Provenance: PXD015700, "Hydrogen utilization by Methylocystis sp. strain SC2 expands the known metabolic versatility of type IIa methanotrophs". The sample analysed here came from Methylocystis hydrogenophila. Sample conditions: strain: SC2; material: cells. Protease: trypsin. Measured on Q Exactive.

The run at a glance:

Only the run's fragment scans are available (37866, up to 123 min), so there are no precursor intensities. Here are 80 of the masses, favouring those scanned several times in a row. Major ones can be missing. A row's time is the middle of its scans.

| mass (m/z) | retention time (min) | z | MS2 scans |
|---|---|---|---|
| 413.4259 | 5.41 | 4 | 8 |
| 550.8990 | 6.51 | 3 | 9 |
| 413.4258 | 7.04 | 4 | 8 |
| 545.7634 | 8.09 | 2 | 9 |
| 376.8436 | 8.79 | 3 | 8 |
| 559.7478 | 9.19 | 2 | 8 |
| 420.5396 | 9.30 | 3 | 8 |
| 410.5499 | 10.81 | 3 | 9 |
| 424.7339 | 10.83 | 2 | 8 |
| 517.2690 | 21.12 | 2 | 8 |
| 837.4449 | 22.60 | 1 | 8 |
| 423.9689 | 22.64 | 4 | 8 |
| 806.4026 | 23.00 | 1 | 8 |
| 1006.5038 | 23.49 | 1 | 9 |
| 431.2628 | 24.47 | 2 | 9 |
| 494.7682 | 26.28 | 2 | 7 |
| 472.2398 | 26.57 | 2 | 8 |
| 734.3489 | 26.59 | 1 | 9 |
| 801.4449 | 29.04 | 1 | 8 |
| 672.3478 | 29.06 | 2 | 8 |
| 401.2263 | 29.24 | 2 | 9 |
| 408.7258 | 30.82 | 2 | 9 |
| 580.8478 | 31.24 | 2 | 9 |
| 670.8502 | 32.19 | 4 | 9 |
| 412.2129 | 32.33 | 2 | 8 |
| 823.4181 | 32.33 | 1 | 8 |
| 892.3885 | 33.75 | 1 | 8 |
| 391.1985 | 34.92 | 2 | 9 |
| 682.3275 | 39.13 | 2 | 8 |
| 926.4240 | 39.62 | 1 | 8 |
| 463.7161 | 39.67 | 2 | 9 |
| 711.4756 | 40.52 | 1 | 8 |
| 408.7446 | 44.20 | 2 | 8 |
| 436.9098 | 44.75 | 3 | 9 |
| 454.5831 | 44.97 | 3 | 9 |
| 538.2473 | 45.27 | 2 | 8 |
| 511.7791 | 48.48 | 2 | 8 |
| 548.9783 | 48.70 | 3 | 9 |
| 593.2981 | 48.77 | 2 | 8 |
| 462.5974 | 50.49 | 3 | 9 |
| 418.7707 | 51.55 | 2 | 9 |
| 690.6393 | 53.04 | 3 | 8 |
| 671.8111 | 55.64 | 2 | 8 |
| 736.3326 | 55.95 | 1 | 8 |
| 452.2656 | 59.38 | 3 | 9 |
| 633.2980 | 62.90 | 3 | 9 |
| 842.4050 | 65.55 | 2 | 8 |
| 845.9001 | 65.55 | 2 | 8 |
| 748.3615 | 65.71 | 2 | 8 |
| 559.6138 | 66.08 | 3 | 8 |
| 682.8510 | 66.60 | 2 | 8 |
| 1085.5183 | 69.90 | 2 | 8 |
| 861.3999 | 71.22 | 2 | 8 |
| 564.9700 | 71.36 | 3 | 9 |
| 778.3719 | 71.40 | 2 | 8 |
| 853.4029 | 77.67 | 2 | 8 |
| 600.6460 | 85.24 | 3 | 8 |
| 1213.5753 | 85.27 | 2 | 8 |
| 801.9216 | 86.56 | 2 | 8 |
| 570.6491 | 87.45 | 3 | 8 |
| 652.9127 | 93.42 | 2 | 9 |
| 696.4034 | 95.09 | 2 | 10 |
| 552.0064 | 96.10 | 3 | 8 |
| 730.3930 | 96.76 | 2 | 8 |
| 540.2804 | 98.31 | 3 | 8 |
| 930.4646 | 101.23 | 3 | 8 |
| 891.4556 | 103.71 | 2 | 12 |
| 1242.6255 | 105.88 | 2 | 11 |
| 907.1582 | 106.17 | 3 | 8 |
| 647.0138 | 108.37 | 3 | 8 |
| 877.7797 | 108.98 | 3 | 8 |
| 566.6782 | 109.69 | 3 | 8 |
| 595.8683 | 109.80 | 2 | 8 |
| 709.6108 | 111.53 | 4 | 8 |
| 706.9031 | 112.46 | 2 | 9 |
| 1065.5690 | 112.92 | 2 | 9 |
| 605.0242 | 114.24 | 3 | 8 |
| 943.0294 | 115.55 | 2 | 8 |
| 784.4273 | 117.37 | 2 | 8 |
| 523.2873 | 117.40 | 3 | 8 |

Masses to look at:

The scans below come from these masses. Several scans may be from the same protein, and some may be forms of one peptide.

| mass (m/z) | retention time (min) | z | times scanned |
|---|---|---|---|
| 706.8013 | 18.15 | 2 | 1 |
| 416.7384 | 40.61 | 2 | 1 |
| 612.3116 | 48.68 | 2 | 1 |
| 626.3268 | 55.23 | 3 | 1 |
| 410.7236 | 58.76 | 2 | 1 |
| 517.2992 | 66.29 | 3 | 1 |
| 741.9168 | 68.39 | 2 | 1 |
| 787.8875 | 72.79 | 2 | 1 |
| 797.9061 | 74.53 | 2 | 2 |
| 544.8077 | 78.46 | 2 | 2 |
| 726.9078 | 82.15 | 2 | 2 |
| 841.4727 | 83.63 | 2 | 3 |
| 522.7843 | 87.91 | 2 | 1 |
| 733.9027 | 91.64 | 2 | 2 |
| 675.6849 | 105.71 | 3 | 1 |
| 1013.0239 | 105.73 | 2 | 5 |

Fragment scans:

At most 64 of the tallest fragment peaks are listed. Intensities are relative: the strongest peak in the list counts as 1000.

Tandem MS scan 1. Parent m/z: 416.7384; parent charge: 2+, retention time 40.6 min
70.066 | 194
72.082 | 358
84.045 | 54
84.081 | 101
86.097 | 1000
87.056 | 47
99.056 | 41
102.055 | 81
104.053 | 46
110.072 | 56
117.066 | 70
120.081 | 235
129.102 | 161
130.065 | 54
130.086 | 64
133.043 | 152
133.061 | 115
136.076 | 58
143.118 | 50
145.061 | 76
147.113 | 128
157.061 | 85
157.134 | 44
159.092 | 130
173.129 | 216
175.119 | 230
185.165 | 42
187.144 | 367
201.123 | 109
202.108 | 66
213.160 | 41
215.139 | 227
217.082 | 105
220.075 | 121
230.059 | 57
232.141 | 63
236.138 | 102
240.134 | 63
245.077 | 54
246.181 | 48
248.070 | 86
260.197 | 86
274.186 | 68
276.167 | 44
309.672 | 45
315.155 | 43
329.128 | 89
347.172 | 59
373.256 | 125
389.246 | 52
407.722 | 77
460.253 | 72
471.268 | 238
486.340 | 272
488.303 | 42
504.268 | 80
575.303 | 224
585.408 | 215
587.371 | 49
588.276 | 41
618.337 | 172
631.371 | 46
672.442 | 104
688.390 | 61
Annotation: y1 = 175.12, y2 = 274.19, y3 = 373.26, y4 = 486.34, y5 = 585.41, y6 = 672.44, b2 = 248.07, b2-H2O = 230.06, b3-H2O = 329.13, a1 = 133.04, a2 = 220.08, imm(V) = 72.08, imm(L/I) = 86.10
Assignment: C(+57.02)SVLVVR (99%)

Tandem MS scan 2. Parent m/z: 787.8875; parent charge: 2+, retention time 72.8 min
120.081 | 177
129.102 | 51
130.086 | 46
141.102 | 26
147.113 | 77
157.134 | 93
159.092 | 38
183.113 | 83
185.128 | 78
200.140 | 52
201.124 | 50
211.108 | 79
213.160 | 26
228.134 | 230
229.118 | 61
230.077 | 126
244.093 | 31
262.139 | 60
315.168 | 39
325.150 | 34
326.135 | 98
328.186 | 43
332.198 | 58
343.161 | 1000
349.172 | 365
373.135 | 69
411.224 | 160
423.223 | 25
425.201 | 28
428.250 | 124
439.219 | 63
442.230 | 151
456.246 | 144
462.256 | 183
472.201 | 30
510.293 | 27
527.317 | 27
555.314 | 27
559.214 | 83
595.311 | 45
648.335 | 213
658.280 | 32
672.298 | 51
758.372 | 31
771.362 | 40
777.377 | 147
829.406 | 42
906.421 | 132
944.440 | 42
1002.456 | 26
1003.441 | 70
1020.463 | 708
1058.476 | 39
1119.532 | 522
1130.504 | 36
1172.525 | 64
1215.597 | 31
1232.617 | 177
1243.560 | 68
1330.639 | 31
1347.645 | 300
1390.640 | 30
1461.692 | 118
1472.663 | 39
Annotation: y1 = 147.11, y2 = 262.14, y3 = 349.17, y4 = 462.26, y5 = 648.34, y6 = 777.38, y7 = 906.42, y8 = 1020.46, y9 = 1119.53, y10 = 1232.62, y11 = 1347.65, y12 = 1461.69, b2 = 228.13, b3 = 343.16, b4 = 456.25, b5 = 555.31, y1-H2O = 129.10, y1-NH3 = 130.09, y8-H2O = 1002.46, y8-NH3 = 1003.44, y10-NH3 = 1215.60, b2-NH3 = 211.11, b3-H2O = 325.15, b3-NH3 = 326.14, b4-NH3 = 439.22, a2 = 200.14, a3 = 315.17, a4 = 428.25, a5 = 527.32, int. IS-H2O = 183.11, int. IS = 201.12, int. LV = 213.16, int. DL = 229.12, int. ND = 230.08, int. NE = 244.09, int. DLV = 328.19, int. NEE = 373.14, int. NDLV = 442.23, int. VNEE = 472.20, int. NEEW = 559.21, imm(W) = 159.09
Assignment: INDLVNEEWISDK (99%)

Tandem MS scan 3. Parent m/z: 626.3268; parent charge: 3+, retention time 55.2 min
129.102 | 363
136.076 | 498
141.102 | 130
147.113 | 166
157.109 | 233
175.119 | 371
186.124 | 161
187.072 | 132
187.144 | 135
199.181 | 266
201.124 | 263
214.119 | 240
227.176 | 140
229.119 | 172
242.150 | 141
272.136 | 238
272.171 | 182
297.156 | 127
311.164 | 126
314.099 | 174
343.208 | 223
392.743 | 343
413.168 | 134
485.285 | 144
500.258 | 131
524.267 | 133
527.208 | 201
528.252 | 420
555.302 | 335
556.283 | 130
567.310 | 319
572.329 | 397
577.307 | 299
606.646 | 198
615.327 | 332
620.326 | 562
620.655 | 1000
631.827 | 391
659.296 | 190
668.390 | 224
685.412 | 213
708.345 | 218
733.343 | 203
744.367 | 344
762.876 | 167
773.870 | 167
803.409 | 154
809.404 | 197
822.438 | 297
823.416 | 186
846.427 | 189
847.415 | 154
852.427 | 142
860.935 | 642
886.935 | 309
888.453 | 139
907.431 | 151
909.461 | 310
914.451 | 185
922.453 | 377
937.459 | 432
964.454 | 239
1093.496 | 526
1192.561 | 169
Annotation: y1 = 175.12, y2 = 272.17, y5 = 572.33, y6 = 685.41, y6²⁺ = 343.21, y7²⁺ = 392.74, y10²⁺ = 567.31, y11²⁺ = 631.83, y13²⁺ = 762.88, y15²⁺ = 860.94, b5 = 615.33, b6 = 744.37, b7 = 907.43, b8 = 964.45, b9 = 1093.50, b10 = 1192.56, b14²⁺ = 803.41, y1-H2O = 157.11, y5-NH3 = 555.30, y6-NH3 = 668.39, y15-NH3²⁺ = 852.43, prec-H2O³⁺ = 620.33, prec-NH3³⁺ = 620.66, int. GE = 187.07, int. EV-CO = 201.12, int. EV = 229.12, imm(Y) = 136.08
Assignment: RPVFDEYGEVIGSRPR (99%)

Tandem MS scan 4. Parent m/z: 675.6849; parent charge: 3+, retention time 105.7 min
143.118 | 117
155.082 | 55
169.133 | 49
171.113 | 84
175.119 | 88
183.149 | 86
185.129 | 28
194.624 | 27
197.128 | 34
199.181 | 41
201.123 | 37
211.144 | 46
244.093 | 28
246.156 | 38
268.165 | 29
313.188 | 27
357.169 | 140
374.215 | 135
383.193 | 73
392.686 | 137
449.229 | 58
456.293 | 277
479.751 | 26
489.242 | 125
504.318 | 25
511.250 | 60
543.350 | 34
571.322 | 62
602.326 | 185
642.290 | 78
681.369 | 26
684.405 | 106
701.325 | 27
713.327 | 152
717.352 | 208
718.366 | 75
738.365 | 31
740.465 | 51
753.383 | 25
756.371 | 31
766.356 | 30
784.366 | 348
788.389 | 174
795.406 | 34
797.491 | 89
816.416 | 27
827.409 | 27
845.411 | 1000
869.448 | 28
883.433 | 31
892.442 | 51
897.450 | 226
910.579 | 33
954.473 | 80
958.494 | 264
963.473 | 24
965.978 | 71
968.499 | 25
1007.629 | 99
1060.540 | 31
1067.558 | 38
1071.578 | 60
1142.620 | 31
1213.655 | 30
Annotation: y1 = 175.12, y2 = 246.16, y3 = 374.22, y4 = 489.24, y5 = 602.33, y6 = 717.35, y7 = 788.39, y8 = 845.41, y9 = 958.49, y9²⁺ = 479.75, y10 = 1071.58, y11 = 1142.62, y12 = 1213.66, b2 = 171.11, b3 = 268.17, b10 = 883.43, b11 = 954.47, b12 = 1067.56, y8-H2O = 827.41, y20-H2O²⁺ = 968.50, a2 = 143.12, int. VP-CO = 169.13, int. AL = 185.13, int. VP = 197.13, int. DQ = 244.09, int. PVGE = 383.19, int. PVGEGA = 511.25
Assignment: AVPVGEGAMAALLGADLDQAR (99%)

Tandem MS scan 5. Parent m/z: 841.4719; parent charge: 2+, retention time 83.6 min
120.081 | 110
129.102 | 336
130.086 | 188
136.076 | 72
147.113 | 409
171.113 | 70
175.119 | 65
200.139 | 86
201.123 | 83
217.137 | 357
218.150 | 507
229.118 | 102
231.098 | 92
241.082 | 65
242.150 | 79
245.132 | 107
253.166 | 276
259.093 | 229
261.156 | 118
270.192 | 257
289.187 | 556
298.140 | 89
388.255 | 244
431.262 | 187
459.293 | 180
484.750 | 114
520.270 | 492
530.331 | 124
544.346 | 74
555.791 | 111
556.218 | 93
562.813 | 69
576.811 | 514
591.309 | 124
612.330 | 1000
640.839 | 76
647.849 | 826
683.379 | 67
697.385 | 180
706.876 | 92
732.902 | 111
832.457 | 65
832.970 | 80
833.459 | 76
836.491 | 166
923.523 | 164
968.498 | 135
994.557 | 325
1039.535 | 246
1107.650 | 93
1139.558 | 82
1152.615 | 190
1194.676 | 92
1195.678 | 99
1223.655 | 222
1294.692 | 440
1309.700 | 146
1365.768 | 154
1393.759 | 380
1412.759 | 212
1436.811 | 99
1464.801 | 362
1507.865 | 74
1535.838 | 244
Annotation: y1 = 147.11, y2 = 218.15, y3 = 289.19, y4 = 388.26, y5 = 459.29, y6 = 530.33, y14 = 1412.76, y14²⁺ = 706.88, b2 = 270.19, b8 = 968.50, b8²⁺ = 484.75, b9 = 1039.54, b9²⁺ = 520.27, b10 = 1152.62, b10²⁺ = 576.81, b11 = 1223.66, b11²⁺ = 612.33, b12 = 1294.69, b12²⁺ = 647.85, b13 = 1393.76, b13²⁺ = 697.39, b14 = 1464.80, b14²⁺ = 732.90, b15 = 1535.84, y1-H2O = 129.10, y1-NH3 = 130.09, y2-H2O = 200.14, y2-NH3 = 201.12, b2-NH3 = 253.17, a13 = 1365.77, a14 = 1436.81, int. AV = 171.11, int. AAV = 242.15
Assignment: LRPASWQEALAAVAAK (99%)

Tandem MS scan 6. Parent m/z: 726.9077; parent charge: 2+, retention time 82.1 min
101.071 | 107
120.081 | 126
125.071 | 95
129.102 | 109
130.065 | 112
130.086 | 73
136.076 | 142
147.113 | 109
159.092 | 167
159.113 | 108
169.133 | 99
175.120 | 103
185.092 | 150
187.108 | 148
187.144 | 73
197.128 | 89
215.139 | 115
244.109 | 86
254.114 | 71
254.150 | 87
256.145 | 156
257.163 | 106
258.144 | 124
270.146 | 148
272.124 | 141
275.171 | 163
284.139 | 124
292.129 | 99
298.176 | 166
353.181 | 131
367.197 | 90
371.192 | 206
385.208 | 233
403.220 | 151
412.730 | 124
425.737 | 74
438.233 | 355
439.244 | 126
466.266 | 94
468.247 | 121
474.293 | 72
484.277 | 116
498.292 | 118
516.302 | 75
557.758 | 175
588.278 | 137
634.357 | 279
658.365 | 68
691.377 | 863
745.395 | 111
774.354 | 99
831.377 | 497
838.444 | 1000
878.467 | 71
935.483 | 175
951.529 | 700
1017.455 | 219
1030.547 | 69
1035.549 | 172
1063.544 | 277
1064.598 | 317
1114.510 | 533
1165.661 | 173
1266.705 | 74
Annotation: y1 = 147.11, y2 = 275.17, y3 = 438.23, y5 = 634.36, y6 = 691.38, y7 = 838.44, y8 = 951.53, y10 = 1165.66, y11 = 1266.71, b2 = 187.11, y1-H2O = 129.10, y1-NH3 = 130.09, y2-H2O = 257.16, y2-NH3 = 258.14, b3-H2O = 270.15, b4-H2O = 371.19, b5-H2O = 484.28, a2 = 159.11, int. PV-CO = 169.13, int. TL-CO = 187.14, int. PV = 197.13, int. TL = 215.14, int. GPV = 254.15, int. YQ = 292.13, int. STTL = 403.22, imm(Q) = 101.07, imm(F) = 120.08, imm(Y) = 136.08
Assignment: VSTTLLFGPVYQK (99%)

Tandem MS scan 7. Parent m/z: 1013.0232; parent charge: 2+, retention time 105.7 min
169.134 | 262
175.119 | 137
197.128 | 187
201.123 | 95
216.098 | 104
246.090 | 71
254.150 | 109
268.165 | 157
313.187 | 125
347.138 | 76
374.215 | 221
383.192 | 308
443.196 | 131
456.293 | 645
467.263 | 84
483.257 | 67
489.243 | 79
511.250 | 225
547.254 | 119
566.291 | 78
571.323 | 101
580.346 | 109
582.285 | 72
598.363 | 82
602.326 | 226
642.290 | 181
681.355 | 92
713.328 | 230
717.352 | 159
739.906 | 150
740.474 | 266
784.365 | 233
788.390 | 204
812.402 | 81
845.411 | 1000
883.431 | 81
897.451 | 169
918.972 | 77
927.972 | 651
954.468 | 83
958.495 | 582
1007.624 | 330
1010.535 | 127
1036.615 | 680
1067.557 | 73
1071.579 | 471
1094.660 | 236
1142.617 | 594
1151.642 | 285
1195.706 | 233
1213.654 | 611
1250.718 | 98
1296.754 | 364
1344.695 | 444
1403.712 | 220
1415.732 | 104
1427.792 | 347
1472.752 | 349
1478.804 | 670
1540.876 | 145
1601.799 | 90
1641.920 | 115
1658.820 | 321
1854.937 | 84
Same neutral mass as scan 4, in a different charge state and at about the same time. Shared peaks include scan 4's y5, y6, y7, y8, y9, y10, y11 and y12.
Annotation: y1 = 175.12, y3 = 374.22, y4 = 489.24, y5 = 602.33, y6 = 717.35, y7 = 788.39, y8 = 845.41, y9 = 958.50, y10 = 1071.58, y11 = 1142.62, y12 = 1213.65, y13 = 1344.70, y14 = 1415.73, y15 = 1472.75, y16 = 1601.80, y17 = 1658.82, y19 = 1854.94, y19²⁺ = 927.97, b3 = 268.17, b8 = 681.36, b9 = 812.40, b10 = 883.43, b11 = 954.47, b12 = 1067.56, y19-H2O²⁺ = 918.97, int. VP-CO = 169.13, int. VP = 197.13, int. PVG = 254.15, int. PVGE = 383.19, int. PVGEGA = 511.25
Assignment: AVPVGEGAMAALLGADLDQAR (99%)

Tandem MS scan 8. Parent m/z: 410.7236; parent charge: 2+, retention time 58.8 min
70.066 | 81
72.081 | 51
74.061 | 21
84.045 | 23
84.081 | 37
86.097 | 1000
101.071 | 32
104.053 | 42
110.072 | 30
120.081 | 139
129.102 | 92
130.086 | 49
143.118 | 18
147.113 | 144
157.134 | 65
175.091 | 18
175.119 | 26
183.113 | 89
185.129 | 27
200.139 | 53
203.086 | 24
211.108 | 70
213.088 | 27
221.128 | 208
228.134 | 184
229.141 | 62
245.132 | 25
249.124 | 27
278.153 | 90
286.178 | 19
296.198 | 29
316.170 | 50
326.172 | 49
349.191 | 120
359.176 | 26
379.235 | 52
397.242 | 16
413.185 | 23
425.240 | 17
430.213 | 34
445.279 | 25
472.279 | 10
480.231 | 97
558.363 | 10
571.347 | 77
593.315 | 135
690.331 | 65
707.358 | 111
Annotation: y1 = 147.11, y2 = 278.15, y3 = 349.19, y4 = 480.23, y5 = 593.32, y6 = 707.36, b2 = 228.13, y1-H2O = 129.10, y1-NH3 = 130.09, y6-NH3 = 690.33, b2-NH3 = 211.11, a2 = 200.14, int. MA-CO = 175.09, int. MA = 203.09, int. LM = 245.13, int. LMA = 316.17, int. NLM = 359.18, int. NLMA = 430.21, imm(K-NH3) = 84.08, imm(L/I) = 86.10, imm(M) = 104.05
Assignment: LNLMAMK (99%)

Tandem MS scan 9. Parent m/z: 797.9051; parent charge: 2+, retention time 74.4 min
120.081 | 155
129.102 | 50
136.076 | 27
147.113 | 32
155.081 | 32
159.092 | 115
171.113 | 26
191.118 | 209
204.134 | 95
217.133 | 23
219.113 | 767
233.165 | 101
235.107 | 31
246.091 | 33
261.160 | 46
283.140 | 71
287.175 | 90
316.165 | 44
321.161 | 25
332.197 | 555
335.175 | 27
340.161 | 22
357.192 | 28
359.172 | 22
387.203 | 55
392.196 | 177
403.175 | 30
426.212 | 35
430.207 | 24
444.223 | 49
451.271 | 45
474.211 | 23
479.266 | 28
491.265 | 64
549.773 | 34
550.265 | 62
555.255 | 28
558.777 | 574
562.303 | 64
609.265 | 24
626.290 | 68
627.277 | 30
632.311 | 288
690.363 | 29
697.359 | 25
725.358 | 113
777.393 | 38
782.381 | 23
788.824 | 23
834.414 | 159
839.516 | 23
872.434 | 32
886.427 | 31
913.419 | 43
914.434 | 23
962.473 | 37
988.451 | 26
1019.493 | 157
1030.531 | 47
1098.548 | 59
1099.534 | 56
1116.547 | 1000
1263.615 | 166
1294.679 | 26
Annotation: y1 = 147.11, y2 = 204.13, y3 = 335.18, y4 = 392.20, y5 = 491.27, y6 = 562.30, y7 = 690.36, y8 = 777.39, y9 = 834.41, y10 = 962.47, y11 = 1019.49, y12 = 1116.55, y12²⁺ = 558.78, y13 = 1263.62, y13²⁺ = 632.31, b2 = 219.11, b3 = 332.20, b4 = 479.27, y1-H2O = 129.10, y12-H2O²⁺ = 549.77, y12-NH3²⁺ = 550.27, a2 = 191.12, a4 = 451.27, int. PG = 155.08, int. AV = 171.11, int. FI-CO = 233.17, int. GMG = 246.09, int. FI = 261.16, int. PGQ = 283.14, int. PGQG = 340.16, int. AVGM = 359.17, int. FPGQ = 430.21, int. PGQGSQ = 555.26, imm(F) = 120.08
Assignment: AFIFPGQGSQAVGMGK (99%)

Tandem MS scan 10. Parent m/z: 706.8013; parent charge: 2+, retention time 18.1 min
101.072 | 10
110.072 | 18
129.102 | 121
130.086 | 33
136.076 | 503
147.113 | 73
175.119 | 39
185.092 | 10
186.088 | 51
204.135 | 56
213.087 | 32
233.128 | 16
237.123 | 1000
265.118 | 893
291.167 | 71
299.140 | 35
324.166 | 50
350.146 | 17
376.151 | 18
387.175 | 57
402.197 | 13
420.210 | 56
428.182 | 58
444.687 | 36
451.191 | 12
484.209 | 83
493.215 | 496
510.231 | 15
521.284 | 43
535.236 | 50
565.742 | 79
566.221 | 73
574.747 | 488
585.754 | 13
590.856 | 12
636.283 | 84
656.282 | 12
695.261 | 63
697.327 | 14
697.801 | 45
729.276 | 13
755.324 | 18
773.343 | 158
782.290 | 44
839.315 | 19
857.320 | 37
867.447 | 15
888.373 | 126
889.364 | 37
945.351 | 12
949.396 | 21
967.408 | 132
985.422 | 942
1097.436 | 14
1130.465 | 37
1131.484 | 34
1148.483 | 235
Annotation: y1 = 147.11, y2 = 204.14, y3 = 291.17, y4 = 420.21, y5 = 535.24, y6 = 636.28, y7 = 773.34, y7²⁺ = 387.18, y8 = 888.37, y8²⁺ = 444.69, y9 = 985.42, y9²⁺ = 493.22, y10 = 1148.48, y10²⁺ = 574.75, y11²⁺ = 656.28, b2 = 265.12, b3 = 428.18, y1-H2O = 129.10, y1-NH3 = 130.09, y4-H2O = 402.20, y9-H2O = 967.41, y9-H2O²⁺ = 484.21, y10-H2O = 1130.47, y10-H2O²⁺ = 565.74, a2 = 237.12, prec-H2O²⁺ = 697.80, int. PD-CO = 185.09, int. PD = 213.09, int. PDH = 350.15, int. YPD = 376.15, int. PDHT = 451.19, int. PDHTD = 566.22, int. PDHTDE = 695.26, imm(H) = 110.07, imm(Y) = 136.08
Assignment: TYYPDHTDESGK (99%)

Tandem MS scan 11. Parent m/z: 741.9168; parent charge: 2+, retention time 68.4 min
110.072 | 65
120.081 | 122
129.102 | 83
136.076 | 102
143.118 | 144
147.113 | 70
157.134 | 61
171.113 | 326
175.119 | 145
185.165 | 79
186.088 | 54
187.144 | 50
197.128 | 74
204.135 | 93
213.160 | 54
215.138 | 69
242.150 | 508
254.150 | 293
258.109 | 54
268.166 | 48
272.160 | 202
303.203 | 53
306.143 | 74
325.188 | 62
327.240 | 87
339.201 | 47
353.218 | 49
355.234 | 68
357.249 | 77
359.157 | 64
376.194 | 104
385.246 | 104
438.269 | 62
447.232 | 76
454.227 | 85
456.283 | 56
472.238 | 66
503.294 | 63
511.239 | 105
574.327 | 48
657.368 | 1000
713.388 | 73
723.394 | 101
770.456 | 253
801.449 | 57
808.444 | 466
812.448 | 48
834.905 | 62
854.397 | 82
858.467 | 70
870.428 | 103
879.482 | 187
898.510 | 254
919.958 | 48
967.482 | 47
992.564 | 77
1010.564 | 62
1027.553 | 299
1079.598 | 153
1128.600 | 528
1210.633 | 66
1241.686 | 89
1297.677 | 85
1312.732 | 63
Annotation: y1 = 175.12, y3 = 376.19, y4 = 447.23, y6 = 657.37, y7 = 770.46, y8 = 898.51, y9 = 1027.55, y10 = 1128.60, y11 = 1241.69, y12 = 1312.73, b2 = 171.11, b3 = 242.15, b4 = 355.23, b5 = 456.28, b7 = 713.39, b5-H2O = 438.27, a2 = 143.12, a4 = 327.24, int. LT-CO = 187.14, int. LT-H2O = 197.13, int. LT = 215.14, int. LAS-H2O = 254.15, int. EQ = 258.11, int. LAS = 272.16, int. QLP = 339.20, int. TEQ = 359.16, int. LTEQ = 472.24
Assignment: VAALTEQLPLASNR (99%)

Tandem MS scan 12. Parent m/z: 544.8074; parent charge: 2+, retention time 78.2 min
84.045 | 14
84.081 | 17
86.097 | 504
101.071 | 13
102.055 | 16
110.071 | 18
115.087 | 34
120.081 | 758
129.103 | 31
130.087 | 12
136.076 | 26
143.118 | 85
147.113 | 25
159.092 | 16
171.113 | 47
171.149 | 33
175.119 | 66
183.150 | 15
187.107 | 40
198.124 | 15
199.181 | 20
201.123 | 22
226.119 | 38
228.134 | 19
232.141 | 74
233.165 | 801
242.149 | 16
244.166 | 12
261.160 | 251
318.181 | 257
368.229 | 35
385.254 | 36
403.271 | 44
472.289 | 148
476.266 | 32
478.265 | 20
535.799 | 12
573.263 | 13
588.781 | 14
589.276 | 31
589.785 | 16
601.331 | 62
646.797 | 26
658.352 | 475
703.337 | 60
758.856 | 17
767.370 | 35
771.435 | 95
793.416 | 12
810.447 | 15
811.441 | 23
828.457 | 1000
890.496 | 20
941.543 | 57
Annotation: y1 = 175.12, y3 = 385.25, y4 = 472.29, y5 = 601.33, y6 = 658.35, y7 = 771.44, y8 = 828.46, y9 = 941.54, b2 = 261.16, b3 = 318.18, y3-NH3 = 368.23, y8-H2O = 810.45, a2 = 233.17, prec-H2O²⁺ = 535.80, int. LG-CO = 143.12, int. LG = 171.11, int. GLG = 228.13, imm(E-H2O) = 84.05, imm(L/I) = 86.10, imm(E) = 102.06, imm(F) = 120.08
Assignment: FLGLGESPLR (99%)

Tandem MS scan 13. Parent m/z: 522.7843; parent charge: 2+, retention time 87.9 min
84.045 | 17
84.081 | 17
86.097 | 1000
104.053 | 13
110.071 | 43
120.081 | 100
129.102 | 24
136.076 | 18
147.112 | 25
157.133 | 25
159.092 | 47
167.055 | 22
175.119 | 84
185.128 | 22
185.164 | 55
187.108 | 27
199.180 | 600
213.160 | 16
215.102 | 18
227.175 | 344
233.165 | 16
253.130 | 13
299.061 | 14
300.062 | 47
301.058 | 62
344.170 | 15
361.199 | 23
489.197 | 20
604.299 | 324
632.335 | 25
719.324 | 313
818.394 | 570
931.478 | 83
Annotation: y1 = 175.12, y2 = 361.20, y4 = 604.30, y5 = 719.32, y6 = 818.39, y7 = 931.48, b2 = 227.18, y2-NH3 = 344.17, a2 = 199.18, int. LV-CO = 185.16, int. VD-CO = 187.11, int. LV = 213.16, int. VD = 215.10, imm(L/I) = 86.10, imm(W) = 159.09
Assignment: LLVDGWWR (99%)

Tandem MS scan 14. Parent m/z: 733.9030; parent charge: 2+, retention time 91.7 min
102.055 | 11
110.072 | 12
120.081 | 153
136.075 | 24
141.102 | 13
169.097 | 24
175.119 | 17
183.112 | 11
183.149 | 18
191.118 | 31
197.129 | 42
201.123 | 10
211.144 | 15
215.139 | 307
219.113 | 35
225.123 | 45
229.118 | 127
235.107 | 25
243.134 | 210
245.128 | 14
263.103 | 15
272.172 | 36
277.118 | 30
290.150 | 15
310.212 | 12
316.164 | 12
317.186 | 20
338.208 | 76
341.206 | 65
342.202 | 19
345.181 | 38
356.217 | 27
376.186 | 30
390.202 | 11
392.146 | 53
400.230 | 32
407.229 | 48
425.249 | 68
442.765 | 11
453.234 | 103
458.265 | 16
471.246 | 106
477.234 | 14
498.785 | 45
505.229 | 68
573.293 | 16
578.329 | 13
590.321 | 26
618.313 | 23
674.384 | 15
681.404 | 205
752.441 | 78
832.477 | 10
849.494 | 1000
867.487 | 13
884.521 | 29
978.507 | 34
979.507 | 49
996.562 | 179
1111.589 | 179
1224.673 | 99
Annotation: y1 = 175.12, y2 = 272.17, y4 = 400.23, y7 = 681.40, y7²⁺ = 341.21, y8 = 752.44, y9 = 849.49, y9²⁺ = 425.25, y10 = 996.56, y10²⁺ = 498.79, y11 = 1111.59, y12 = 1224.67, b2 = 243.13, b3 = 356.22, b4 = 471.25, b5 = 618.31, b2-H2O = 225.12, b3-H2O = 338.21, b4-H2O = 453.23, a2 = 215.14, a5 = 590.32, int. PA-CO = 141.10, int. PA = 169.10, int. PL-CO = 183.15, int. LD-CO = 201.12, int. PL = 211.14, int. LD = 229.12, int. DF-CO = 235.11, int. FP = 245.13, int. DF = 263.10, int. FPA = 316.16, int. LDF = 376.19, imm(F) = 120.08
Assignment: E(+14.02)VLDFPAPLAGAPR (90%)

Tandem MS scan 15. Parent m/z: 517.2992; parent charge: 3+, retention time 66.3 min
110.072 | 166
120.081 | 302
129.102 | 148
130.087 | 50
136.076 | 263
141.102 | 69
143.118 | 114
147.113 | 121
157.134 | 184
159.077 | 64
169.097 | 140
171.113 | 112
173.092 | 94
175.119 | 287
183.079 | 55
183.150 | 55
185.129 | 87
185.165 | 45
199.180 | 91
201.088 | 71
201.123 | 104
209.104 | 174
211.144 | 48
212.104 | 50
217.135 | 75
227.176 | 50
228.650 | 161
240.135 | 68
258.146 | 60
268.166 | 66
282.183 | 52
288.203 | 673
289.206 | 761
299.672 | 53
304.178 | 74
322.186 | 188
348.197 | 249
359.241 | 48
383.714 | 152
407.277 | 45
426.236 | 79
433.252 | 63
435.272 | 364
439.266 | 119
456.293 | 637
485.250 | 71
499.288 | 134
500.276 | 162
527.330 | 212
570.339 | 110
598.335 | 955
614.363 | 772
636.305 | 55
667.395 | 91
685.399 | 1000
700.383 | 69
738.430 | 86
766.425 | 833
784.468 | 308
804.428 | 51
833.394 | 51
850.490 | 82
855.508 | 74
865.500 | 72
Annotation: y1 = 175.12, y3 = 359.24, y4 = 456.29, y4²⁺ = 228.65, y5 = 527.33, y6 = 614.36, y7 = 685.40, y8 = 784.47, y9 = 855.51, b2 = 209.10, b3 = 322.19, b4 = 435.27, b5 = 598.34, b5²⁺ = 299.67, b6²⁺ = 348.20, b7 = 766.43, b7²⁺ = 383.71, b8 = 865.50, b8²⁺ = 433.25, y4-NH3 = 439.27, y7-H2O = 667.40, b3-H2O = 304.18, a4 = 407.28, a5 = 570.34, a7 = 738.43, int. PA-CO = 141.10, int. AV-CO = 143.12, int. AL-CO = 157.13, int. AS = 159.08, int. PA = 169.10, int. AV = 171.11, int. PL-CO = 183.15, int. AL = 185.13, int. LI-CO = 199.18, int. PL = 211.14, int. LI = 227.18, int. VAS-H2O = 240.14, int. VAS = 258.15, int. PAV = 268.17, int. APL = 282.18, int. PAVAS = 426.24, imm(H) = 110.07, imm(Y) = 136.08
Assignment: HALIYPAVASAPLAR (99%)

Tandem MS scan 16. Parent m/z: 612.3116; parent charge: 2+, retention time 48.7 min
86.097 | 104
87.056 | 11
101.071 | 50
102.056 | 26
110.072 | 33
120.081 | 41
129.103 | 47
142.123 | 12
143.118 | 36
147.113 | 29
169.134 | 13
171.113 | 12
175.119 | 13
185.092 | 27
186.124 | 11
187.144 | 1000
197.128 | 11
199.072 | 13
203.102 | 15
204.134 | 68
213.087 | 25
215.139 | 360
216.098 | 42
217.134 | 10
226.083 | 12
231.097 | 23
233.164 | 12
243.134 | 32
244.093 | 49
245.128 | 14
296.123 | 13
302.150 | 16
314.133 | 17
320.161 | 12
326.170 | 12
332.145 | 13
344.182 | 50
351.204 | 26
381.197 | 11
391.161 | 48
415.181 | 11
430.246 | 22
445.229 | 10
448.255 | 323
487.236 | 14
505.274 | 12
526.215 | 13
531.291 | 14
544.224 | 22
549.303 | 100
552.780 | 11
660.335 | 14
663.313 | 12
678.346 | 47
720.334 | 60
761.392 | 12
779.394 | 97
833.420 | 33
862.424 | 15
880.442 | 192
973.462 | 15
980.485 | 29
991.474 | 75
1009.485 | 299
Annotation: y1 = 147.11, y2 = 204.13, y3 = 351.20, y4 = 448.26, y5 = 549.30, y6 = 678.35, y7 = 779.39, y8 = 880.44, y9 = 1009.49, b2 = 215.14, b3 = 344.18, b4 = 445.23, y1-H2O = 129.10, y2-H2O = 186.12, y4-H2O = 430.25, y5-H2O = 531.29, y6-H2O = 660.34, y7-H2O²⁺ = 381.20, y8-H2O = 862.42, y9-H2O = 991.47, y10-H2O²⁺ = 552.78, b2-H2O = 197.13, b3-H2O = 326.17, a2 = 187.14, int. TT-H2O = 185.09, int. TT = 203.10, int. ET-H2O = 213.09, int. PF-CO = 217.13, int. ET = 231.10, int. LE = 243.13, int. PF = 245.13, int. PFG = 302.15, int. ETT-H2O = 314.13, int. ETT = 332.15, imm(L/I) = 86.10, imm(E) = 102.06, imm(F) = 120.08
Assignment: TLETTETPFGK (99%)
Looks chimeric with: NEFIGGC(+57.02)DIAK, charge 2, m/z 612.29; its peaks: b2 = 244.09, b3 = 391.16, y6 = 663.31, y7 = 720.33, y8 = 833.42, y9 = 980.49

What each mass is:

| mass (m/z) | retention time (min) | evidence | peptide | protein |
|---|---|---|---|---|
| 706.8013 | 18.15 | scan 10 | TYYPDHTDESGK | EVE domain-containing protein (A0ABX6EHQ2) |
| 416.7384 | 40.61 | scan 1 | C(+57.02)SVLVVR | Universal stress protein (A0ABX6EDD0) |
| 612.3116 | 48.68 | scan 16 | TLETTETPFGK | Uncharacterized protein (A0A3G8M7J3) |
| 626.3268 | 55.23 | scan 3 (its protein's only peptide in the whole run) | RPVFDEYGEVIGSRPR | Lectin-like protein BA14k (A0A9W6LTC3) (rests on one peptide) |
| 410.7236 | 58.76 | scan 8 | LNLMAMK | EVE domain-containing protein (A0ABX6EHQ2) |
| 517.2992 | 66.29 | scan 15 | HALIYPAVASAPLAR | Glycosyltransferase (A0ABX6EK20) |
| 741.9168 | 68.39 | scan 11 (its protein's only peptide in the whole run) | VAALTEQLPLASNR | GMC family oxidoreductase (A0ABX6EG25) (rests on one peptide) |
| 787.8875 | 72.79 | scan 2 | INDLVNEEWISDK | NADH-quinone oxidoreductase (A0ABX6EGH3) |
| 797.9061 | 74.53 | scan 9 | AFIFPGQGSQAVGMGK | fabD |
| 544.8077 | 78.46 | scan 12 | FLGLGESPLR | ligA |
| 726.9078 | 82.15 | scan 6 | VSTTLLFGPVYQK | Universal stress protein (A0ABX6EDD0) |
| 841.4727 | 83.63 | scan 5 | LRPASWQEALAAVAAK | a variant or close relative of NADH-quinone oxidoreductase (A0ABX6EGH3) |
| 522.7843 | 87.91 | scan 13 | LLVDGWWR | Glycosyltransferase (A0ABX6EK20) |
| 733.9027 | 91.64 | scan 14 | E(+14.02)VLDFPAPLAGAPR | Uncharacterized protein (A0A3G8M7J3) |
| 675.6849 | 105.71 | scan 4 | AVPVGEGAMAALLGADLDQAR | fabD |
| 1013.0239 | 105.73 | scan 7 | AVPVGEGAMAALLGADLDQAR | fabD |

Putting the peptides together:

- Scans 1 and 6: 2 peptides of Universal stress protein (F7D13_00045, A0ABX6EDD0, Methylocystis rosea). These scans cover residues 82-94 and 134-140 of its 144 residues.
- Scans 2 and 5: 2 peptides of NADH-quinone oxidoreductase (F7D13_06380, A0ABX6EGH3, Methylocystis rosea) or of its close relatives.
- Scans 4, 7 and 9: 2 peptides of Malonyl CoA-acyl carrier protein transacylase (fabD, A0ABX6EHK7, Methylocystis rosea). These scans cover residues 4-19 and 127-147 of its 315 residues.
- Scans 8 and 10: 2 peptides of EVE domain-containing protein (F7D13_05220, A0ABX6EHQ2, Methylocystis rosea). These scans cover residues 38-44 and 69-80 of its 139 residues.
- Scans 13 and 15: 2 peptides of Glycosyltransferase (F7D13_14425, A0ABX6EK20, Methylocystis rosea). These scans cover residues 105-112 and 230-244 of its 421 residues.
- Scans 14 and 16: 2 peptides of Uncharacterized protein (EHO51_10175, A0A3G8M7J3, Methylocystis rosea). These scans cover residues 131-141 and 214-227 of its 228 residues.